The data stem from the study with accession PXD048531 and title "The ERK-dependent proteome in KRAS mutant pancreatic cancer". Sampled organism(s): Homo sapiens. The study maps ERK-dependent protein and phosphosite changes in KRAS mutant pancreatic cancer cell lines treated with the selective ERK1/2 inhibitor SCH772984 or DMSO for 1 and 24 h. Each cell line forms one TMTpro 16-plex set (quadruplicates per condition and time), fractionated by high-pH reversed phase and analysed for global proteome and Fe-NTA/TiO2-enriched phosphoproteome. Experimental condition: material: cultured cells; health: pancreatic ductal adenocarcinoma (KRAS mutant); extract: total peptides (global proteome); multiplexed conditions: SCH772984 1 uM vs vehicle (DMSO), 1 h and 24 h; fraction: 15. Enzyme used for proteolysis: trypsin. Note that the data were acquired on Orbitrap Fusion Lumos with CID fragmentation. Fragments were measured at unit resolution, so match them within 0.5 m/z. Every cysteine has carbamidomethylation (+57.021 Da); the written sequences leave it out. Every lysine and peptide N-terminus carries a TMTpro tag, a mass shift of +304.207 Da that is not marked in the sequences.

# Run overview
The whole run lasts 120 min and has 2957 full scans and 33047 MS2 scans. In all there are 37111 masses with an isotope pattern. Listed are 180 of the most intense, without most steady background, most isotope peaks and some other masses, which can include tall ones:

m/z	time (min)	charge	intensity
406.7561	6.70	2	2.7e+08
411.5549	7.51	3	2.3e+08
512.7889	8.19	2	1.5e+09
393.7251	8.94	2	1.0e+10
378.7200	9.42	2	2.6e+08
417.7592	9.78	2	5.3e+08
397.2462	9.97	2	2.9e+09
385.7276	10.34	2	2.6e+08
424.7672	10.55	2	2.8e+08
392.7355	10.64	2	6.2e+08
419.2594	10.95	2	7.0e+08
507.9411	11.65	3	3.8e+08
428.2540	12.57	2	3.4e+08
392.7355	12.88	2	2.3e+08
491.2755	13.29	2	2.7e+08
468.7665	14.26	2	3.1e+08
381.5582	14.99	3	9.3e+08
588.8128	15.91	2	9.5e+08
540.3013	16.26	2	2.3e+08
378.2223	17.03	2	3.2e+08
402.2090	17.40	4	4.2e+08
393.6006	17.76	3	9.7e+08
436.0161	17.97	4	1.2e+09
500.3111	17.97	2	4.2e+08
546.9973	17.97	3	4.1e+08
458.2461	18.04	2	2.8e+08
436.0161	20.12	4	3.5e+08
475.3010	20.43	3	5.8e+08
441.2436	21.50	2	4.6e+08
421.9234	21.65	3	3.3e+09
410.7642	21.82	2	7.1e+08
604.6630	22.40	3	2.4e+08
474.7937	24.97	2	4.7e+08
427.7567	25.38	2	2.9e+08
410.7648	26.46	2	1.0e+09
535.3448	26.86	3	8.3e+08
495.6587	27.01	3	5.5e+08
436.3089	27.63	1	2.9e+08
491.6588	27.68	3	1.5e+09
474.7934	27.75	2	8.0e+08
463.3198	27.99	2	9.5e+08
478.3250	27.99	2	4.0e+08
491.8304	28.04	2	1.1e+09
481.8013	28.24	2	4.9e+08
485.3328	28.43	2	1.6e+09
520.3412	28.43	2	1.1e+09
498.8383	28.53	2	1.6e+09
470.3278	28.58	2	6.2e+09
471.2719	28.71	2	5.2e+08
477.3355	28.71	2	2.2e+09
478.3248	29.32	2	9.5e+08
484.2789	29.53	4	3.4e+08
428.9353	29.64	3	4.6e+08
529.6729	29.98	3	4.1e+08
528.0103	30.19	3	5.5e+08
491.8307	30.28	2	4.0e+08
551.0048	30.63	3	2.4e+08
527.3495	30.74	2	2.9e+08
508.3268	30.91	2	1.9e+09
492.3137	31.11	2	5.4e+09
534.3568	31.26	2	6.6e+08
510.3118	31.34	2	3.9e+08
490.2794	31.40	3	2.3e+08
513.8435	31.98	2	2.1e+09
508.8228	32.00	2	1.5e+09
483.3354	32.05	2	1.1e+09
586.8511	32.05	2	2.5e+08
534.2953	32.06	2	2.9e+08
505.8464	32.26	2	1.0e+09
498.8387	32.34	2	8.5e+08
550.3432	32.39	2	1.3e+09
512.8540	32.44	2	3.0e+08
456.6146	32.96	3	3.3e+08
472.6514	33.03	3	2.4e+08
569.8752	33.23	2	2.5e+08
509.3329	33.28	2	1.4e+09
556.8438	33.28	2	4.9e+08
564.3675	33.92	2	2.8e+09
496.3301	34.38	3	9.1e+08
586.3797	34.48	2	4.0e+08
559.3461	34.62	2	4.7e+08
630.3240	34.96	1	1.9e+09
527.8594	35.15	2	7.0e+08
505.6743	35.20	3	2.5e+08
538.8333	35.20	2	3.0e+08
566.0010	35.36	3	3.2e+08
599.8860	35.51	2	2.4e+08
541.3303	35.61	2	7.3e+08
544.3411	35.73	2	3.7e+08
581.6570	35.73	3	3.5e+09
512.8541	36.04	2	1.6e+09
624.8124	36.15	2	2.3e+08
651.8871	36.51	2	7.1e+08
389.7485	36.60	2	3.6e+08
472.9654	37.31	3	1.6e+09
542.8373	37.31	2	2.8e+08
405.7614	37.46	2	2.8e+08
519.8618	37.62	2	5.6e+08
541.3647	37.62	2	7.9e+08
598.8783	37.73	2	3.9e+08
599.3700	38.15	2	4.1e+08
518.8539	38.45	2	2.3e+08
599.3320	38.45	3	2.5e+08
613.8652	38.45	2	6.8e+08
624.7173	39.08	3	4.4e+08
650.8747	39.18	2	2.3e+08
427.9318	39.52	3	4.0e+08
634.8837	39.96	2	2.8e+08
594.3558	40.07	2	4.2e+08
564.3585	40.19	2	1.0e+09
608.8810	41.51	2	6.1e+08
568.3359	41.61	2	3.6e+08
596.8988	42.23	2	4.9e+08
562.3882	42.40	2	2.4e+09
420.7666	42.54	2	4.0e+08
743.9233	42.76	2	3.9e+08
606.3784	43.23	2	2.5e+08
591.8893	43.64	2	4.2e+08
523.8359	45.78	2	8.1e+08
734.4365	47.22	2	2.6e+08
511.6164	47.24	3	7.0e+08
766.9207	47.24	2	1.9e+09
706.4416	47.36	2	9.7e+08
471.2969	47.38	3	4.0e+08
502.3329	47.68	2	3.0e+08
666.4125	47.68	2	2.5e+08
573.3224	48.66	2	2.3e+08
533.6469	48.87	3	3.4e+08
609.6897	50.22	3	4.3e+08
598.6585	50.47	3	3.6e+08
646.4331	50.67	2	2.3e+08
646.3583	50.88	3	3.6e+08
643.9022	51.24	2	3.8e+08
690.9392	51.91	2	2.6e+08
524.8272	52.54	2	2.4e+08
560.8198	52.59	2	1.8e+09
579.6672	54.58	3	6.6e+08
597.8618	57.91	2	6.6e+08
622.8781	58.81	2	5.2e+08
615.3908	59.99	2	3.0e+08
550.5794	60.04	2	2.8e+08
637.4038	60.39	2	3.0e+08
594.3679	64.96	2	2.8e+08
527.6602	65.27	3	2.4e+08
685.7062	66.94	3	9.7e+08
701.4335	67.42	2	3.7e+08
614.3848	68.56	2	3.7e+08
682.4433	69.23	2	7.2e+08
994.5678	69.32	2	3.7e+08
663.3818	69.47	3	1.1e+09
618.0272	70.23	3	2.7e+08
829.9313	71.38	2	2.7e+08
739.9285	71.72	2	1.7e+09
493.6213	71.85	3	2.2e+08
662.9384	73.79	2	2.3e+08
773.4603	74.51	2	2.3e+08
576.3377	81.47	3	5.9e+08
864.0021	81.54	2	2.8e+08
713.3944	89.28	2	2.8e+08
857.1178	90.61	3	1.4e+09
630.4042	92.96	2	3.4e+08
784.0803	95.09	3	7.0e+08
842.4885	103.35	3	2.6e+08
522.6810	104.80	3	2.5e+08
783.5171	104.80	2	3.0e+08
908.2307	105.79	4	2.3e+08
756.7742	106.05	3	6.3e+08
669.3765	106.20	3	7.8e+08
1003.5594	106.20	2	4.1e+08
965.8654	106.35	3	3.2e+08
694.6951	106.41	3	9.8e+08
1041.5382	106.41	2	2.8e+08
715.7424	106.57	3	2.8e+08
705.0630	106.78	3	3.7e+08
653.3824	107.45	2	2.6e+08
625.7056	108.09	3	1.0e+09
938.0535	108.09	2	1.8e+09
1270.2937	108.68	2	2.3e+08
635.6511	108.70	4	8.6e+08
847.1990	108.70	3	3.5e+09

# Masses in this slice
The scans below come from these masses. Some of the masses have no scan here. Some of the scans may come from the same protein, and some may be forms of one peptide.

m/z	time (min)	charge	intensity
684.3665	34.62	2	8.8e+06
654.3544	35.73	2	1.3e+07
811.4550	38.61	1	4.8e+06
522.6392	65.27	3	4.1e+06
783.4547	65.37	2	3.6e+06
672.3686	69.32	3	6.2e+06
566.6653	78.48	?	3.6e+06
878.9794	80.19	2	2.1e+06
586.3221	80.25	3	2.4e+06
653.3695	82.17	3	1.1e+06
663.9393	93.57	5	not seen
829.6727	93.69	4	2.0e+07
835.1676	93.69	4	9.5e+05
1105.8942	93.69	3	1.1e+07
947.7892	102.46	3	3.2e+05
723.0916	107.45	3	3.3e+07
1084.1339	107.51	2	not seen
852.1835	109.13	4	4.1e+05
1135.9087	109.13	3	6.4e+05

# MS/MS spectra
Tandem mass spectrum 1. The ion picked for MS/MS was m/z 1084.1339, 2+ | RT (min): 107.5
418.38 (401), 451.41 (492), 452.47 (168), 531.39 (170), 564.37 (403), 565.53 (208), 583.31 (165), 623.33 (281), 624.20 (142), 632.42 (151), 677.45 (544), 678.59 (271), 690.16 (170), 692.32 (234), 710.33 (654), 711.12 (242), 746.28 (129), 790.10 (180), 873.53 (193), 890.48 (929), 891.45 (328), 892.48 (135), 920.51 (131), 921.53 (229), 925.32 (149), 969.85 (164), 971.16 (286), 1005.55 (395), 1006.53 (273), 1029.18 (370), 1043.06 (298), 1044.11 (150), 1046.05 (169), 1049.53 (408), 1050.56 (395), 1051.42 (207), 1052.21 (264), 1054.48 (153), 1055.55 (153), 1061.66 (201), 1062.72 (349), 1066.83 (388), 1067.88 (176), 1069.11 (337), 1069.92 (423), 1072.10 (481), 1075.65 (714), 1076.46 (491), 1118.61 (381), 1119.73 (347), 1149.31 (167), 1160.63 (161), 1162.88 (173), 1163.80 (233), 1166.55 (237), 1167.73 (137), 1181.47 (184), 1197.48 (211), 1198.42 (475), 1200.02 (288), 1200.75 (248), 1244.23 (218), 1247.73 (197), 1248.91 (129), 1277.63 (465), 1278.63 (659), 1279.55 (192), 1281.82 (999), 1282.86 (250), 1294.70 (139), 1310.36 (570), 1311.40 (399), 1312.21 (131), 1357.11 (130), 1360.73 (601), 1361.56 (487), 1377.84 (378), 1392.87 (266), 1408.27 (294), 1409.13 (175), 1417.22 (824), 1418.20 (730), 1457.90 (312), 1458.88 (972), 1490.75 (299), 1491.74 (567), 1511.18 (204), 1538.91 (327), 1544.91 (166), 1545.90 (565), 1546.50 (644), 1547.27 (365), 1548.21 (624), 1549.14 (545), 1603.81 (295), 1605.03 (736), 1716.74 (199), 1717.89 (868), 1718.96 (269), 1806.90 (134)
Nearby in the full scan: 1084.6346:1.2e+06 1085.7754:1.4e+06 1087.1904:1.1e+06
Potential peptides:
1) GNFSPLELDNVLLK 99%
Fragment assignments:
| m/z | ion |
|---|---|
| 451.41 | y1 |
| 452.47 | y1 13C |
| 564.37 | y2 |
| 623.33 | b3 |
| 624.20 | b3 13C |
| 677.45 | y3 |
| 678.59 | y3 13C |
| 692.32 | b4-H2O |
| 710.33 | b4 |
| 873.53 | y5-NH3 |
| 890.48 | y5 |
| 891.45 | y5 13C |
| 920.51 | b6 |
| 1005.55 | y6 |
| 1006.53 | y6 13C |
| 1049.53 | b7 |
| 1118.61 | y7 |
| 1247.73 | y8 |
| 1248.91 | y8 13C |
| 1277.63 | b9 |
| 1360.73 | y9 |
| 1361.56 | y9 13C |
| 1457.90 | y10 |
| 1490.75 | b11 |
| 1544.91 | y11 |
| 1603.81 | b12 |

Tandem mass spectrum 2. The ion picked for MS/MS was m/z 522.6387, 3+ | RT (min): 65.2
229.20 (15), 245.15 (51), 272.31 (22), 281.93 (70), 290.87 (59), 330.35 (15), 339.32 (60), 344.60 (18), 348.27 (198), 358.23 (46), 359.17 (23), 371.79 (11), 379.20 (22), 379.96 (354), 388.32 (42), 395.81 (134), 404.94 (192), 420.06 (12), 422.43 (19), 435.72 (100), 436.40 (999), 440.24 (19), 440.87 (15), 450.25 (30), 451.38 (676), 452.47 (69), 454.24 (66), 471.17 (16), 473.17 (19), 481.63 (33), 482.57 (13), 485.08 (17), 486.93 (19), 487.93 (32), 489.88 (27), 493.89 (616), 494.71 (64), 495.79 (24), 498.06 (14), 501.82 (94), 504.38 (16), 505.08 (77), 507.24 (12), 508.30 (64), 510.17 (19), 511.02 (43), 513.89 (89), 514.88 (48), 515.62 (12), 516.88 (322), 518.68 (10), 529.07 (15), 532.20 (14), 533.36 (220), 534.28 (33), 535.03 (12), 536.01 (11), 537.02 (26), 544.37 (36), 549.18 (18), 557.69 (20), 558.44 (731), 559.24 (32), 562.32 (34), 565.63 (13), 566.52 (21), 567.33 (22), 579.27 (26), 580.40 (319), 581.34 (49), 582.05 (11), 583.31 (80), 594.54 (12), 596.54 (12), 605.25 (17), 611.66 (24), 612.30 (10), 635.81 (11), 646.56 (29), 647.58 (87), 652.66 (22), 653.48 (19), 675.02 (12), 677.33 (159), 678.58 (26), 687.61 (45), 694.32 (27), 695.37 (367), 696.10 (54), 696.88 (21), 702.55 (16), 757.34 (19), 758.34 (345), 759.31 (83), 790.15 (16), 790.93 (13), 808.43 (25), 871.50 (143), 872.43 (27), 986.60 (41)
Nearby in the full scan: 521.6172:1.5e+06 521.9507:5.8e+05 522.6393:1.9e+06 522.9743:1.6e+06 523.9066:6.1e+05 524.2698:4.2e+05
Potential peptides:
1) DLPGALDEK 99%
Fragment assignments:
| m/z | ion |
|---|---|
| 348.27 | y3++ |
| 379.96 | b5++ |
| 395.81 | y4-H2O++ |
| 404.94 | y4++ |
| 436.40 | b6++ |
| 451.38 | y1 |
| 452.47 | y1 13C |
| 493.89 | b7++ |
| 516.88 | p-H2O+++ |
| 533.36 | b2 |
| 534.28 | b2 13C |
| 558.44 | b8++ |
| 562.32 | y2-H2O |
| 580.40 | y2 |
| 581.34 | y2 13C |
| 677.33 | y3-H2O |
| 695.37 | y3 |
| 758.34 | b5 |
| 759.31 | b5 13C |
| 808.43 | y4 |
| 871.50 | b6 |
| 872.43 | b6 13C |
| 986.60 | b7 |

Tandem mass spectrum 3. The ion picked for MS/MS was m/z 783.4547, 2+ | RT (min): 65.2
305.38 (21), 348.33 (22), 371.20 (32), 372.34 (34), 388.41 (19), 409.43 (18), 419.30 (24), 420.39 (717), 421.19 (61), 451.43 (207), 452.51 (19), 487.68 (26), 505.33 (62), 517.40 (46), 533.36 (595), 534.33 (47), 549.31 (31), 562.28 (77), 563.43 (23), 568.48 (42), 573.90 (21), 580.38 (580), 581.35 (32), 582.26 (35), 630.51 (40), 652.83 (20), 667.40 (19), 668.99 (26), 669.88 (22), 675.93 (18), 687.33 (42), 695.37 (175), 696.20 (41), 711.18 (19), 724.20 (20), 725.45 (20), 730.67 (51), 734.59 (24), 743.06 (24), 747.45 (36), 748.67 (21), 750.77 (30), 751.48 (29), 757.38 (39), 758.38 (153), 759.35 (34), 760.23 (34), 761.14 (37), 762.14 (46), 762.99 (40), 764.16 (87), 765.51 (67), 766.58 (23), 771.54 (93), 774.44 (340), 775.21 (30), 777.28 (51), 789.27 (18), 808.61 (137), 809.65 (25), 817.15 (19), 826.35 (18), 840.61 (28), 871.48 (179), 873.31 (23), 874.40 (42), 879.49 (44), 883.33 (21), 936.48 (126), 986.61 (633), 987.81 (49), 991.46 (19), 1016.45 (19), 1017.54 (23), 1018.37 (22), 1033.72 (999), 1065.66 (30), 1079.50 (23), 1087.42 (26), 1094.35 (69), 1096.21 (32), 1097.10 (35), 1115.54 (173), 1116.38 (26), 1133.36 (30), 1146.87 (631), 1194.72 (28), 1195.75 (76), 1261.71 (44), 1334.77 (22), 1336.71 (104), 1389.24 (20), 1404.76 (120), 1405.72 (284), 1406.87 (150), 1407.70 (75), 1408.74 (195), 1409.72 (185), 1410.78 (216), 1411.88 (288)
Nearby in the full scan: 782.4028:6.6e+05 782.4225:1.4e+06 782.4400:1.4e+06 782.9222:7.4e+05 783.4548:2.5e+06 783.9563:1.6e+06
The same neutral mass as scan 2, in a different charge state and at about the same time. Recurring here: that scan's b2, b5, b6, b7, y1, y2, y3 and y4.
Potential peptides:
1) DLPGALDEK 99%
Fragment assignments:
| m/z | ion |
|---|---|
| 420.39 | b1 |
| 421.19 | b1 13C |
| 451.43 | y1 |
| 452.51 | y1 13C |
| 505.33 | a2 |
| 533.36 | b2 |
| 534.33 | b2 13C |
| 580.38 | y2 |
| 581.35 | y2 13C |
| 630.51 | b3 |
| 687.33 | b4 |
| 695.37 | y3 |
| 696.20 | y3 13C |
| 758.38 | b5 |
| 759.35 | b5 13C |
| 774.44 | p-H2O++ |
| 808.61 | y4 |
| 809.65 | y4 13C |
| 871.48 | b6 |
| 879.49 | y5 |
| 936.48 | y6 |
| 986.61 | b7 |
| 1033.72 | y7 |
| 1115.54 | b8 |
| 1116.38 | b8 13C |
| 1146.87 | y8 |

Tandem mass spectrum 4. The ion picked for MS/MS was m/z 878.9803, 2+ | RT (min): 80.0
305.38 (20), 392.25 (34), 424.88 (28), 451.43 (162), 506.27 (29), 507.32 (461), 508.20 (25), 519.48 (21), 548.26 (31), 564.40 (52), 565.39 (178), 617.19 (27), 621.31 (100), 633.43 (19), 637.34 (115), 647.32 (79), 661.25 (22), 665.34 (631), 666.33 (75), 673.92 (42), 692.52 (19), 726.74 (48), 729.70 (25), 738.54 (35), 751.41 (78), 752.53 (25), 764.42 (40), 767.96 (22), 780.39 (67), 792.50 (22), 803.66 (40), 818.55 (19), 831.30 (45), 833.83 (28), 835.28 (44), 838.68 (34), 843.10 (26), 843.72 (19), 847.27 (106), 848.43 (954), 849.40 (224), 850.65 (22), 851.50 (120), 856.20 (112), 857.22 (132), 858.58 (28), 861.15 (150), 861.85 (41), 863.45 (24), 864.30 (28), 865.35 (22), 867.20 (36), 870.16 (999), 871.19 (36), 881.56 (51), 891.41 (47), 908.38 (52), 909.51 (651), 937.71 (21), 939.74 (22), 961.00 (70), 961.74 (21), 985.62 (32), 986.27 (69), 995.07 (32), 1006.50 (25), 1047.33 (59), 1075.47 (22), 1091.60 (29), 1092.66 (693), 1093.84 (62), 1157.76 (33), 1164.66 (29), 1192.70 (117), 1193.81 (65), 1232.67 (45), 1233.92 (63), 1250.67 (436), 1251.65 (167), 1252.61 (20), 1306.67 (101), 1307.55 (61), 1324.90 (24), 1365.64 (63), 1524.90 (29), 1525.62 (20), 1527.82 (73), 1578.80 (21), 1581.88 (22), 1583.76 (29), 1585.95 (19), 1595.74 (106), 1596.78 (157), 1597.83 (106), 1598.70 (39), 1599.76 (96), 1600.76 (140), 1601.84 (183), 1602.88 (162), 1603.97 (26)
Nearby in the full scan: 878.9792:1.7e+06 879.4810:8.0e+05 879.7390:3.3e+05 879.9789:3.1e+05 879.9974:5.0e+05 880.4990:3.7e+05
Potential peptides:
1) SDGTPFPWNK 99%
Fragment assignments:
| m/z | ion |
|---|---|
| 392.25 | b1 |
| 451.43 | y1 |
| 507.32 | b2 |
| 508.20 | b2 13C |
| 564.40 | b3 |
| 565.39 | y2 |
| 637.34 | a4 |
| 647.32 | b4-H2O |
| 665.34 | b4 |
| 666.33 | b4 13C |
| 751.41 | y3 |
| 752.53 | y3 13C |
| 848.43 | y4 |
| 849.40 | y4 13C |
| 870.16 | p-H2O++ |
| 891.41 | b6-H2O |
| 909.51 | b6 |
| 1006.50 | b7 |
| 1092.66 | y6 |
| 1093.84 | y6 13C |
| 1164.66 | a8 |
| 1192.70 | b8 |
| 1232.67 | y8-H2O |
| 1250.67 | y8 |
| 1251.65 | y8 13C |
| 1306.67 | b9 |
| 1307.55 | b9 13C |

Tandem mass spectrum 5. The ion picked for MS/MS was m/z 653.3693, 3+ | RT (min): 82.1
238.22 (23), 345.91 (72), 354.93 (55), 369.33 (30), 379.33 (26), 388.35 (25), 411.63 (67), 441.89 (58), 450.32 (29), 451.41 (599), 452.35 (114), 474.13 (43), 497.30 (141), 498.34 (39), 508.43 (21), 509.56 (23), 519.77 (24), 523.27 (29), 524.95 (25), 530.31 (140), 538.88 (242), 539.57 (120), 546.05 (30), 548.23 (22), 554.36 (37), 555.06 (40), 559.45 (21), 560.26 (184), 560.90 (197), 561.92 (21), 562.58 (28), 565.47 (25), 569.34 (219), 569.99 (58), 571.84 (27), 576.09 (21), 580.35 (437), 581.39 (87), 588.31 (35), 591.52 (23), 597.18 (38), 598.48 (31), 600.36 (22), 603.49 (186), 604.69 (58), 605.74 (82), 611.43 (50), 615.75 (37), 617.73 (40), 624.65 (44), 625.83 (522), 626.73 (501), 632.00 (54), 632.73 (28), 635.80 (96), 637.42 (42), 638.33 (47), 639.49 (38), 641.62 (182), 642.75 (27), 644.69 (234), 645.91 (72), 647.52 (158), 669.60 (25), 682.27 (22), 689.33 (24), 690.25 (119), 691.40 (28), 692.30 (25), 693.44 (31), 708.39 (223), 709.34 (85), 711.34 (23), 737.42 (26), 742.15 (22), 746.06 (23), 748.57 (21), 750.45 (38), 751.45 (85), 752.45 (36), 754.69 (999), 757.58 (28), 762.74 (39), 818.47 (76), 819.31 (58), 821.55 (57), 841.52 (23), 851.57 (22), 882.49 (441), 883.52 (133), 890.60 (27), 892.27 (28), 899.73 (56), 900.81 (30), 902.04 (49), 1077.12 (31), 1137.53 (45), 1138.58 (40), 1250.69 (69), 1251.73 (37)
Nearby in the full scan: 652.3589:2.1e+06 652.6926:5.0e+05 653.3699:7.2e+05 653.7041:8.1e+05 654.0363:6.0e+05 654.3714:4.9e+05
Potential peptides:
1) TTMIMPSALQEK 99%
Fragment assignments:
| m/z | ion |
|---|---|
| 451.41 | y1 |
| 452.35 | y1 13C |
| 538.88 | y7++ |
| 560.26 | b8-H2O++ |
| 569.34 | b8++ |
| 580.35 | y2 |
| 581.39 | y2 13C |
| 625.83 | b9++ |
| 638.33 | b3 |
| 647.52 | p-H2O+++ |
| 690.25 | b10++ |
| 708.39 | y3 |
| 709.34 | y3 13C |
| 751.45 | b4 |
| 752.45 | b4 13C |
| 754.69 | b11++ |
| 821.55 | y4 |
| 882.49 | b5 |
| 883.52 | b5 13C |
| 1137.53 | b8 |
| 1138.58 | b8 13C |
| 1250.69 | b9 |
| 1251.73 | b9 13C |

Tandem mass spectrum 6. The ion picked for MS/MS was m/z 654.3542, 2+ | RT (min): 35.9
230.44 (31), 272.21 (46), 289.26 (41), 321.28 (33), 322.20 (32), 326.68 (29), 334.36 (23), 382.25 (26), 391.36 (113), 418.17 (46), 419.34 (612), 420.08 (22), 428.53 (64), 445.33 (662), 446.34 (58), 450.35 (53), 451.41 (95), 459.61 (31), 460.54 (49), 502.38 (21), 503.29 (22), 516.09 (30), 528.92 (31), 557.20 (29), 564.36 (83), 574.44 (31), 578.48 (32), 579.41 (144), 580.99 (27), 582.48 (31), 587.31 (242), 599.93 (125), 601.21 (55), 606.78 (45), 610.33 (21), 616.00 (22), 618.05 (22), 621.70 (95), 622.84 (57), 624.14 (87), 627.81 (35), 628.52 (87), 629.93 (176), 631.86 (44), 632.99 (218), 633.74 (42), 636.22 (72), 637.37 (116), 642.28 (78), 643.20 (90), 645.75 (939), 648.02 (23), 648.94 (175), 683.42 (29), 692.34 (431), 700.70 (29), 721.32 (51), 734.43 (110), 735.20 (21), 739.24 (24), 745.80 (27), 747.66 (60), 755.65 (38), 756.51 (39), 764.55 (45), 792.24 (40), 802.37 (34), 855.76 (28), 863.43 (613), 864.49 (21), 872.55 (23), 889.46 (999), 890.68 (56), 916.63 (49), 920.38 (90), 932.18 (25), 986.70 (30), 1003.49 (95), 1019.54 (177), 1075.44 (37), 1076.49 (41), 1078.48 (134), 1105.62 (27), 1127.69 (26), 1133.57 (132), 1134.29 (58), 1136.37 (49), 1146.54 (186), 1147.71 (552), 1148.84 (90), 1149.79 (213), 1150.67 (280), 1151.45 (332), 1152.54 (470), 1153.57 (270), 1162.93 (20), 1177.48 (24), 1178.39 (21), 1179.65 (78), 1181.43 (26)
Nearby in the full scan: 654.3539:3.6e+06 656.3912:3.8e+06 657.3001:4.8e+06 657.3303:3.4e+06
Potential peptides:
1) NPAFEGVNR 99%
Fragment assignments:
| m/z | ion |
|---|---|
| 272.21 | y2-NH3 |
| 289.26 | y2 |
| 391.36 | a1 |
| 419.34 | b1 |
| 445.33 | y4 |
| 446.34 | y4 13C |
| 587.31 | b3 |
| 645.75 | p-H2O++ |
| 721.32 | y6 |
| 734.43 | b4 |
| 863.43 | b5 |
| 864.49 | b5 13C |
| 889.46 | y8 |
| 920.38 | b6 |
| 1019.54 | b7 |
| 1105.62 | a8 |
| 1133.57 | b8 |

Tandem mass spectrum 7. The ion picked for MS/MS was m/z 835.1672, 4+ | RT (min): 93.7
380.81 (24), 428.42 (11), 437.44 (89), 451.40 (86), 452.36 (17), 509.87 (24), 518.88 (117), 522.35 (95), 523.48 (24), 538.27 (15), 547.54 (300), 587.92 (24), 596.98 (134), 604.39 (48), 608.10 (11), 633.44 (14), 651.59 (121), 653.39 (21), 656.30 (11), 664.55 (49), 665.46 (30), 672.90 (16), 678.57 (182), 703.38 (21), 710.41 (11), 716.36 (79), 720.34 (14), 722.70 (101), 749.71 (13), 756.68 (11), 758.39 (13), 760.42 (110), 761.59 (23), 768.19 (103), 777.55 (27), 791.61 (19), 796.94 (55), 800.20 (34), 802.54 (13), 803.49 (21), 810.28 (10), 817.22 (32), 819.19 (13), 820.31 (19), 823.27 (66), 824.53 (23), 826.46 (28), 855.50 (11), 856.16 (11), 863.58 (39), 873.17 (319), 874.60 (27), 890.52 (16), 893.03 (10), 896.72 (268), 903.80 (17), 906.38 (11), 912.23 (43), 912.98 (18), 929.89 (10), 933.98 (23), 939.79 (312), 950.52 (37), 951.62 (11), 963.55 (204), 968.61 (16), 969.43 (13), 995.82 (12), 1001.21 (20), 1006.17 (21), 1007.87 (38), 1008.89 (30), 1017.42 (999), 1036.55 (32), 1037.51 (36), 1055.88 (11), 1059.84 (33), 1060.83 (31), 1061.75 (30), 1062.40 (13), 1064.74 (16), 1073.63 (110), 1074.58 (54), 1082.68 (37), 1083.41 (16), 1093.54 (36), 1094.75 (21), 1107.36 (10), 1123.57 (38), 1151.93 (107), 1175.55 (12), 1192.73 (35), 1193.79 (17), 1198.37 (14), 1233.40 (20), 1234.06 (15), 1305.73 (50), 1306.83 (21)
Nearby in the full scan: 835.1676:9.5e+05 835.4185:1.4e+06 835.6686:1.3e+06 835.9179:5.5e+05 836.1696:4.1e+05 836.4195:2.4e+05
Potential peptides:
1) SPDVGLYGVIPECGETYHSDLAEAK and a sodium ion in place of a proton (+21.982 Da), position not fixed by the fragments 90%
Fragment assignments:
| m/z | ion |
|---|---|
| 437.44 | b6++ |
| 451.40 | y1 |
| 452.36 | y1 13C |
| 518.88 | b7++ |
| 522.35 | y2 |
| 523.48 | y2 13C |
| 547.54 | b8++ |
| 596.98 | b9++ or y13-H2O+++ |
| 604.39 | b3 |
| 651.59 | y3 |
| 678.57 | y15+++ |
| 703.38 | b4 |
| 760.42 | b5 |
| 761.59 | b5 13C |
| 768.19 | y18+++ |
| 873.17 | y21-H2O+++ or b21+++ |
| 1001.21 | b16++ |
| 1017.42 | y15++ |
| 1036.55 | b7 |
| 1037.51 | y7 |
| 1073.63 | y16++ or b17-H2O++ |
| 1082.68 | b17++ |
| 1093.54 | b8 |
| 1151.93 | y18++ |
| 1192.73 | b9 |
| 1193.79 | b9 13C |
| 1305.73 | b10 |
| 1306.83 | b10 13C |

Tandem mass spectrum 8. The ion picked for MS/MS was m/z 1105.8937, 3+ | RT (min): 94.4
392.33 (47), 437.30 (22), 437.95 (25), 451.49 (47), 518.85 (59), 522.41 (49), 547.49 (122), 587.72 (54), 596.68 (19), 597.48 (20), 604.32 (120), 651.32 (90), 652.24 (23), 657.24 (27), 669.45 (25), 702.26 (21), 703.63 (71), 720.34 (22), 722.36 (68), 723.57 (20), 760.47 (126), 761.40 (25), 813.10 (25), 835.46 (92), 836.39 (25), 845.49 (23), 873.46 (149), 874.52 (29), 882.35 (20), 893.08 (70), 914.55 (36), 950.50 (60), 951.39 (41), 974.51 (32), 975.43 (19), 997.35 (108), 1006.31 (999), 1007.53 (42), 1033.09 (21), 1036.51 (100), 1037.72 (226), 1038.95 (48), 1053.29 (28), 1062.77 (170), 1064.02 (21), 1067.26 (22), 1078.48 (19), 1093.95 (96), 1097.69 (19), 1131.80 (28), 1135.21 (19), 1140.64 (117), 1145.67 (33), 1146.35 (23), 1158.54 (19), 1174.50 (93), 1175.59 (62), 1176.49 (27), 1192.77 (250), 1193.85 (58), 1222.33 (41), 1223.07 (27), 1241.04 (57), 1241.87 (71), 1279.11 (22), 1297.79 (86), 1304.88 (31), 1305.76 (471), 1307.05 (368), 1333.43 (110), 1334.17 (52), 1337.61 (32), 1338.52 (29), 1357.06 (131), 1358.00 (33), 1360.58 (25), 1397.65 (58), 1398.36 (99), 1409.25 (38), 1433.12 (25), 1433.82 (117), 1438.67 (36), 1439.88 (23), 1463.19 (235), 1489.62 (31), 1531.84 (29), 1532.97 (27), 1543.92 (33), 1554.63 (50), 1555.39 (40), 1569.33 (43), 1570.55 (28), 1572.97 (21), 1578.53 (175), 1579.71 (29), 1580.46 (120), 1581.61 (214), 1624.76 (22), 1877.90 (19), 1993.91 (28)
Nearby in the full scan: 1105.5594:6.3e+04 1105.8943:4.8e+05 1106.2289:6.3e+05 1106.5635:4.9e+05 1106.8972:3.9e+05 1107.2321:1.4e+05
Compared with scan 7, the neutral mass is about 21.98 Da lighter. The peaks in common include scan 7's b7, b8++, b9, b10, y1, y2, y3 and y7. Shifted by that mass, divided by the ion's charge: that scan's y15++ to 1006.31.
Potential peptides:
1) SPDVGLYGVIPECGETYHSDLAEAK 99%
Fragment assignments:
| m/z | ion |
|---|---|
| 392.33 | b1 |
| 451.49 | y1 |
| 522.41 | y2 |
| 547.49 | b8++ |
| 604.32 | b3 |
| 651.32 | y3 |
| 652.24 | y3 13C |
| 669.45 | y9++ |
| 722.36 | y4 |
| 760.47 | b5 |
| 761.40 | b5 13C |
| 813.10 | y12++ |
| 835.46 | y5 |
| 836.39 | y5 13C |
| 873.46 | b6 |
| 874.52 | b6 13C |
| 893.08 | y13++ |
| 950.50 | y6 |
| 951.39 | y6 13C |
| 997.35 | y15-H2O++ or y15-NH3++ |
| 1006.31 | y15++ |
| 1036.51 | b7 |
| 1037.72 | y7 |
| 1062.77 | y16++ or b17-H2O++ |
| 1192.77 | b9 |
| 1193.85 | b9 13C |
| 1222.33 | y19++ |
| 1241.04 | b20++ |
| 1297.79 | b21++ |
| 1305.76 | b10 |
| 1307.05 | y21++ |
| 1333.43 | b22++ |
| 1337.61 | y9 |
| 1338.52 | y9 13C |
| 1357.06 | y22++ |
| 1397.65 | b23++ |
| 1433.12 | b24++ |
| 1438.67 | y10 |
| 1463.19 | y24++ |
| 1531.84 | b12 |
| 1532.97 | b12 13C |
| 1624.76 | y12 |
| 1877.90 | b15 |

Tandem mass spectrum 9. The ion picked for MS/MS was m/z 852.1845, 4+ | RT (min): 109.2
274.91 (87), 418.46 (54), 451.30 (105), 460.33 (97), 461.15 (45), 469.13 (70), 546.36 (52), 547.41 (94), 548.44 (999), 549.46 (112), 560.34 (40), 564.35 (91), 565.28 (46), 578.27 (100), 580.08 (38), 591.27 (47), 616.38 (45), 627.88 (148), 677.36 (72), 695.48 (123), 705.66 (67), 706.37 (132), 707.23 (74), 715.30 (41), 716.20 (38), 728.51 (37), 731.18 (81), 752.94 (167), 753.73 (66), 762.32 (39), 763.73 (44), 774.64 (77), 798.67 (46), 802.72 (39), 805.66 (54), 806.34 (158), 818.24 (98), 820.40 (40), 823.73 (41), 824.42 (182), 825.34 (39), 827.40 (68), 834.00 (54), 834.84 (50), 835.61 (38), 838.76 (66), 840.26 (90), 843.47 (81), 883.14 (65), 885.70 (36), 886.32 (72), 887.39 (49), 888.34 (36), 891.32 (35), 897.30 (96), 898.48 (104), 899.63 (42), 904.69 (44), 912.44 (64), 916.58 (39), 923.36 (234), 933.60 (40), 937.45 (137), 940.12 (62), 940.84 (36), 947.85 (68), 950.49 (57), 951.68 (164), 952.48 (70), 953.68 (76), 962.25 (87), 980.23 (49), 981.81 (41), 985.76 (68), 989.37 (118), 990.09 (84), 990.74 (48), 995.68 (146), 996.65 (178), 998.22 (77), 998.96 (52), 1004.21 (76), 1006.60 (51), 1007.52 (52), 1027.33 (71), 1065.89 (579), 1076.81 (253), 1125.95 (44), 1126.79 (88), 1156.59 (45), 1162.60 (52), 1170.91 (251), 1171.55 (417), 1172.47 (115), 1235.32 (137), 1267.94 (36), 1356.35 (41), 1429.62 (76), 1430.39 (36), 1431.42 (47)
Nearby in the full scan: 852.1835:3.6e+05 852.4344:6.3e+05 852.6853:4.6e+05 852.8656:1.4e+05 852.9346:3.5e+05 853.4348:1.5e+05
Potential peptides:
1) IFDGSLQPQDVMCSIGVVDQGCFPK 99%
Fragment assignments:
| m/z | ion |
|---|---|
| 274.91 | y2++ |
| 451.30 | y1 |
| 547.41 | b2-H2O |
| 548.44 | y2 |
| 549.46 | y2 13C |
| 578.27 | y7++ |
| 627.88 | y8++ |
| 695.48 | y3 |
| 752.94 | b11++ |
| 806.34 | y12++ or b5-H2O |
| 818.24 | b12++ |
| 824.42 | b5 |
| 825.34 | b5 13C |
| 898.48 | b13++ |
| 912.44 | y5 |
| 937.45 | b6 |
| 951.68 | y14++ |
| 1076.81 | b17++ |
| 1171.55 | y18++ |
| 1235.32 | y19++ |

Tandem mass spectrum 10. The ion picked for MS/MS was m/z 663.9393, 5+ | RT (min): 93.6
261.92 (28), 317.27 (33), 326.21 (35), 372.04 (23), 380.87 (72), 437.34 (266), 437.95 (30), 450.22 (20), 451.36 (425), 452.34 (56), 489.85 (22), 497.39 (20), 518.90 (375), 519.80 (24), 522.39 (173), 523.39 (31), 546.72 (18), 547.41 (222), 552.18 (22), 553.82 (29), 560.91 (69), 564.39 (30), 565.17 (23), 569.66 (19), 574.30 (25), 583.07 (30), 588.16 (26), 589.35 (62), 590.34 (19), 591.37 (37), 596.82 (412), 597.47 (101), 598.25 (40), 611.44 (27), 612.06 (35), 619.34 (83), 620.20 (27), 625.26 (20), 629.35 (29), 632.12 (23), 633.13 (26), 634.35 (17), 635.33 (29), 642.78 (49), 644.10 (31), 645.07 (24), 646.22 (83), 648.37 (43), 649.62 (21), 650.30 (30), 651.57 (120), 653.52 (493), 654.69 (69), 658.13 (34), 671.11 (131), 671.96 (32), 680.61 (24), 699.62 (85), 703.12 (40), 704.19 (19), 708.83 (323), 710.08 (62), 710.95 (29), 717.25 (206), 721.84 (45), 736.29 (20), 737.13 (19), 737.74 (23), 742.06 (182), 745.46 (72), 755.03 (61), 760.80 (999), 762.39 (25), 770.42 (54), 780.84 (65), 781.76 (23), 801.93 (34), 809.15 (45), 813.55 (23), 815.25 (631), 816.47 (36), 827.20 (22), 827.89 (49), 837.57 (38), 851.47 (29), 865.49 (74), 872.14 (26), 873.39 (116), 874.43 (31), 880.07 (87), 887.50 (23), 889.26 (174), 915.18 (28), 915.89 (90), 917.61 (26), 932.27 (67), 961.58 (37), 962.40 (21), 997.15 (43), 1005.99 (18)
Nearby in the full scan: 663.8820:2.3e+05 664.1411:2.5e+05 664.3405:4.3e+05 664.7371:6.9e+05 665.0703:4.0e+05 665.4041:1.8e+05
The same neutral mass as scan 8, at another charge. The peaks in common include scan 8's b6, b8++, y1, y2 and y3.
Potential peptides:
1) SPDVGLYGVIPECGETYHSDLAEAK 95%
Fragment assignments:
| m/z | ion |
|---|---|
| 437.34 | b6++ |
| 451.36 | y1 |
| 452.34 | y1 13C |
| 518.90 | b7++ |
| 522.39 | y2 |
| 523.39 | y2 13C |
| 547.41 | b8++ |
| 596.82 | b9++ |
| 651.57 | y3 |
| 653.52 | b10++ |
| 671.11 | y15+++ |
| 708.83 | y16+++ |
| 742.06 | y17+++ |
| 760.80 | y18+++ |
| 815.25 | y19+++ |
| 873.39 | b6 |
| 874.43 | b6 13C |

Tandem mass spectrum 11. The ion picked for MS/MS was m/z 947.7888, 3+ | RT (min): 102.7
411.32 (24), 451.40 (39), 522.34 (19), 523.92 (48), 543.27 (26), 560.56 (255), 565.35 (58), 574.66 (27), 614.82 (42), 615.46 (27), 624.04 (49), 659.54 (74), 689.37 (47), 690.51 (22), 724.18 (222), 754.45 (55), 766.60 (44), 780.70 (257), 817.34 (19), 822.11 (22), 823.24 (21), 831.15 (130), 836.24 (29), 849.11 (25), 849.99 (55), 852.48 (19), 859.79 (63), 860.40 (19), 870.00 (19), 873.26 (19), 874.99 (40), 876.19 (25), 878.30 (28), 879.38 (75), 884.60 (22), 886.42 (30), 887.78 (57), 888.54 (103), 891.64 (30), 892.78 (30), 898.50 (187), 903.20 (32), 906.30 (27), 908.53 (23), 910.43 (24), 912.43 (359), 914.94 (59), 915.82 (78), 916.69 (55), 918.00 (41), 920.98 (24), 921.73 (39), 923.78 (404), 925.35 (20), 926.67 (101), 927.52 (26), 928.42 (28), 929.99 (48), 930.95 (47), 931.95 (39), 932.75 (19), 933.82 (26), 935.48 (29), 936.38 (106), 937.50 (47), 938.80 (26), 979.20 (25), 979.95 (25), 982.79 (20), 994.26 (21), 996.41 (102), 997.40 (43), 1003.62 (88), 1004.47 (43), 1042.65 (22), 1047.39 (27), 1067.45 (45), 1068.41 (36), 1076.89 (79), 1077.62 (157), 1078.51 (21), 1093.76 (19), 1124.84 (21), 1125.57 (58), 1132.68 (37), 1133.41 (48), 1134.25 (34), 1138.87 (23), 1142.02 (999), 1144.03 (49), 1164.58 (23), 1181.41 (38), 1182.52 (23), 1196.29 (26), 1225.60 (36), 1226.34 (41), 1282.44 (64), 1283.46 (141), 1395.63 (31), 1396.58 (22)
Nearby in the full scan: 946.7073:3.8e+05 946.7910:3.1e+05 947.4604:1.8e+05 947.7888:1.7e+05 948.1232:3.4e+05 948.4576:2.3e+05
Potential peptides:
1) AYHEQLTVAEITNACFEPANQM 99%
Fragment assignments:
| m/z | ion |
|---|---|
| 560.56 | y5 |
| 724.18 | b10++ |
| 780.70 | b11++ |
| 831.15 | b12++ |
| 923.78 | b14++ |
| 996.41 | y8 |
| 997.40 | y8 13C |
| 1003.62 | b15++ |
| 1067.45 | y9 |
| 1068.41 | y9 13C |
| 1142.02 | b17++ |
| 1395.63 | y12 |
| 1396.58 | y12 13C |

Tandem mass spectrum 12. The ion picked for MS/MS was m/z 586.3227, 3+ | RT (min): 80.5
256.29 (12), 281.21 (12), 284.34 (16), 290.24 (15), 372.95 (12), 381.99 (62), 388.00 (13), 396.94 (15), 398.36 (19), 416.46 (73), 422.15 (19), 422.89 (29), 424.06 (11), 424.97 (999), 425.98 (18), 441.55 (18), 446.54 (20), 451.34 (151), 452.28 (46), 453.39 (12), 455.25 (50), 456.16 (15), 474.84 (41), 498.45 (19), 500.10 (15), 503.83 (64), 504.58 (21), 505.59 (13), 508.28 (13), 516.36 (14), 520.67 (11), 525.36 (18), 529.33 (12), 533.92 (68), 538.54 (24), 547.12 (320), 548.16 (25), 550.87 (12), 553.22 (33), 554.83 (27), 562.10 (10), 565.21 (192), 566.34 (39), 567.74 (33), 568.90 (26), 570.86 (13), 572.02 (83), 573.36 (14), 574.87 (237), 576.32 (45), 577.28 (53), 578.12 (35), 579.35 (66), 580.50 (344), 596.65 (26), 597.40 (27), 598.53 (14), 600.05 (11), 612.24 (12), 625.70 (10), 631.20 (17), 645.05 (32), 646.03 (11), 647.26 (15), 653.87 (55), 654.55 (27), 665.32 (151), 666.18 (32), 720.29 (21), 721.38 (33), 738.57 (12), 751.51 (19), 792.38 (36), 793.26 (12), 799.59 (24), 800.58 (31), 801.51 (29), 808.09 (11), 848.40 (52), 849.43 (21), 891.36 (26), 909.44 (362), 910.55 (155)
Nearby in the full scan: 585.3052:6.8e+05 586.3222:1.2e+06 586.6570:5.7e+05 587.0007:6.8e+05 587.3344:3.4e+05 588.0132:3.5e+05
The same neutral mass as scan 4, at another charge and at about the same time. Shared peaks include that scan's b4, b6, y1, y2 and y4.
Potential peptides:
1) SDGTPFPWNK 99%
Fragment assignments:
| m/z | ion |
|---|---|
| 424.97 | y4++ |
| 451.34 | y1 |
| 452.28 | y1 13C |
| 455.25 | b6++ |
| 503.83 | b7++ |
| 547.12 | y6++ |
| 565.21 | y2 |
| 566.34 | y2 13C |
| 580.50 | p-H2O+++ |
| 653.87 | b9++ |
| 665.32 | b4 |
| 666.18 | b4 13C |
| 848.40 | y4 |
| 849.43 | y4 13C |
| 909.44 | b6 |
| 910.55 | b6 13C |

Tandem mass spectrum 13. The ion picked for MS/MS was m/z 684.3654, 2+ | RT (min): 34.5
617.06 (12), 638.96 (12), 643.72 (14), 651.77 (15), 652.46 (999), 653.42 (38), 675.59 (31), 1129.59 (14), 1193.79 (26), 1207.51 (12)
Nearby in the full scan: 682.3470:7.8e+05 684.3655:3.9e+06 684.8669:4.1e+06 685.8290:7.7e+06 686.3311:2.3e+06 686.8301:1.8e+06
Potential peptides:
1) M[Oxidation]NLSAIQDR 35%
Fragment assignments:
| m/z | ion |
|---|---|
| 675.59 | p-H2O++ |
| 1193.79 | b8 |

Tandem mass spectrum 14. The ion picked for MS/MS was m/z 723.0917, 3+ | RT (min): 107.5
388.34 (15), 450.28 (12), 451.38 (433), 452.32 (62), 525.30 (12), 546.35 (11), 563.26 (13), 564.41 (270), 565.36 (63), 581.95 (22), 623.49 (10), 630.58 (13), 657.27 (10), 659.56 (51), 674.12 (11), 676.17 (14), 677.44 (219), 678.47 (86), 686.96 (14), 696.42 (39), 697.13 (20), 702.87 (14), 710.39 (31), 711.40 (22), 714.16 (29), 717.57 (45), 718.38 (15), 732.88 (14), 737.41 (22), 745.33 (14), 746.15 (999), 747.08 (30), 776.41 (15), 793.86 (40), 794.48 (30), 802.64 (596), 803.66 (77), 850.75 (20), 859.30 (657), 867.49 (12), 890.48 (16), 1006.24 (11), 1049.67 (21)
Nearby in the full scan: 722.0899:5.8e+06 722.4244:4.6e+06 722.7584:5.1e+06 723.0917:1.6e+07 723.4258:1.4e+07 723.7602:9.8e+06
Same neutral mass as scan 1, in a different charge state and at about the same time. Shared peaks include that scan's b4, b7, y1, y2 and y3.
Potential peptides:
1) GNFSPLELDNVLLK 99%
Fragment assignments:
| m/z | ion |
|---|---|
| 451.38 | y1 |
| 452.32 | y1 13C |
| 564.41 | y2 |
| 565.36 | y2 13C |
| 581.95 | b8++ |
| 659.56 | y3-H2O |
| 677.44 | y3 |
| 678.47 | y3 13C |
| 696.42 | b10++ |
| 710.39 | b4 |
| 746.15 | b11++ |
| 802.64 | b12++ |
| 859.30 | b13++ |
| 1049.67 | b7 |

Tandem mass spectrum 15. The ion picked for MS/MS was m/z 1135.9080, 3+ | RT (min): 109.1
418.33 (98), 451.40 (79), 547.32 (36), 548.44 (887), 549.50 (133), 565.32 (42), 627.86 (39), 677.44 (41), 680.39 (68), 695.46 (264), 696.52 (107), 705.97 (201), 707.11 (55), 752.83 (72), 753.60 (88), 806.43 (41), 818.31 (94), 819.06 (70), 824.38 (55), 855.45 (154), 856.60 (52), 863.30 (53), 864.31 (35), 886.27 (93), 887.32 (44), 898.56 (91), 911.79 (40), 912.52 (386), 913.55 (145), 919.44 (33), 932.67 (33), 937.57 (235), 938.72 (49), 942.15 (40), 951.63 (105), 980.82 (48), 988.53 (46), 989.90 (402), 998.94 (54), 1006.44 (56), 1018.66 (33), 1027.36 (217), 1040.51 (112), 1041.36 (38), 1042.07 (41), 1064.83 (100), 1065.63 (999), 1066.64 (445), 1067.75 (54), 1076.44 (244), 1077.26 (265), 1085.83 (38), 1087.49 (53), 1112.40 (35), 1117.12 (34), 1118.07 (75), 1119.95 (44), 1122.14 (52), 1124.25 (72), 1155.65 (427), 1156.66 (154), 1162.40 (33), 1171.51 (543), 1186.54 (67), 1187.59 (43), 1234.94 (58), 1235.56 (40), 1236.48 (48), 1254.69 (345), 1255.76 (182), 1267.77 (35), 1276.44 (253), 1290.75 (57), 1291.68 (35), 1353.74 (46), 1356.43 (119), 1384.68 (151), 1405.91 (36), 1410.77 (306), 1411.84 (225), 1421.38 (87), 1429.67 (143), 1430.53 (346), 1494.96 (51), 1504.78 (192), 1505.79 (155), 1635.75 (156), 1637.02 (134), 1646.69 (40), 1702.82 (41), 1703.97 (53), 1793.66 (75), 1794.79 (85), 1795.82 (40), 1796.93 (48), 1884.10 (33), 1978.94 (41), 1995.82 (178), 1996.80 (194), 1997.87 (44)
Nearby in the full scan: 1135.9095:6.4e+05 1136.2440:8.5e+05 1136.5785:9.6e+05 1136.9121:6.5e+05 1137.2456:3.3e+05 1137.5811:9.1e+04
Same neutral mass as scan 9, in a different charge state and at about the same time. The peaks in common include that scan's b17++, y1, y2, y3, y5, y8++, y14++ and y18++.
Potential peptides:
1) IFDGSLQPQDVMCSIGVVDQGCFPK 99%
Fragment assignments:
| m/z | ion |
|---|---|
| 418.33 | b1 |
| 451.40 | y1 |
| 547.32 | b2-H2O |
| 548.44 | y2 |
| 549.50 | y2 13C |
| 565.32 | b2 |
| 627.86 | y8++ |
| 680.39 | b3 |
| 695.46 | y3 |
| 696.52 | y3 13C |
| 705.97 | y10++ |
| 818.31 | b12++ |
| 824.38 | b5 |
| 855.45 | y4 |
| 856.60 | y4 13C |
| 886.27 | y13++ |
| 898.56 | b13++ |
| 912.52 | y5 |
| 913.55 | y5 13C |
| 937.57 | b6 |
| 938.72 | b6 13C |
| 942.15 | b14++ |
| 951.63 | y14++ |
| 989.90 | b15-H2O++ |
| 1027.36 | b16++ |
| 1040.51 | y6 |
| 1041.36 | y6 13C |
| 1065.63 | b7 |
| 1066.64 | b7 13C |
| 1076.44 | b17++ |
| 1117.12 | b18-H2O++ |
| 1155.65 | y7 |
| 1156.66 | y7 13C |
| 1171.51 | y18++ |
| 1254.69 | y8 |
| 1255.76 | y8 13C |
| 1276.44 | b21++ |
| 1290.75 | b9 |
| 1353.74 | y9 |
| 1356.43 | b22++ |
| 1405.91 | b10 |
| 1410.77 | y10 |
| 1411.84 | y10 13C |
| 1421.38 | y23++ |
| 1429.67 | b23++ |
| 1494.96 | y24++ |
| 1504.78 | b11 |
| 1505.79 | b11 13C |
| 1635.75 | b12 |
| 1978.94 | b15-NH3 |

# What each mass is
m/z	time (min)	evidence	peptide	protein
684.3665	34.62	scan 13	M[Oxidation]NLSAIQDR (only a guess)	ARL8A (or a close relative), if the peptide is right
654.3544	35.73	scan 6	NPAFEGVNR	ARHGAP29
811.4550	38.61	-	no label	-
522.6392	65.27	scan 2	DLPGALDEK	ARL8A
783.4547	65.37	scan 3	DLPGALDEK	ARL8A
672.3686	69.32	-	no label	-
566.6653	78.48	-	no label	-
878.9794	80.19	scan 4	SDGTPFPWNK	ERAP1
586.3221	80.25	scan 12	SDGTPFPWNK	ERAP1
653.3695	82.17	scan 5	TTMIMPSALQEK	ARHGAP29
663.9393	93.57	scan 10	SPDVGLYGVIPECGETYHSDLAEAK	IQGAP1
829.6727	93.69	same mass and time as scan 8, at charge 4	SPDVGLYGVIPECGETYHSDLAEAK	IQGAP1
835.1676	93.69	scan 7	SPDVGLYGVIPECGETYHSDLAEAK with a sodium ion in place of a proton (+21.982 Da) (unlocalised)	IQGAP1
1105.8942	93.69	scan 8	SPDVGLYGVIPECGETYHSDLAEAK	IQGAP1
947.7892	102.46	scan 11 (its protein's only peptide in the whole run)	AYHEQLTVAEITNACFEPANQM	TUBA1C (rests on one peptide)
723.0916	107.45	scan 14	GNFSPLELDNVLLK	ARHGAP29
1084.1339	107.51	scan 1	GNFSPLELDNVLLK	ARHGAP29
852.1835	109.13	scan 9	IFDGSLQPQDVMCSIGVVDQGCFPK	ARHGAP29
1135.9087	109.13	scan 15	IFDGSLQPQDVMCSIGVVDQGCFPK	ARHGAP29

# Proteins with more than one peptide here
- Scans 1, 5, 6, 9, 14 and 15: 4 peptides of Rho GTPase-activating protein 29 (ARHGAP29, Q52LW3). These scans cover residues 187-200, 885-909, 1050-1058 and 1094-1105 of its 1261 residues.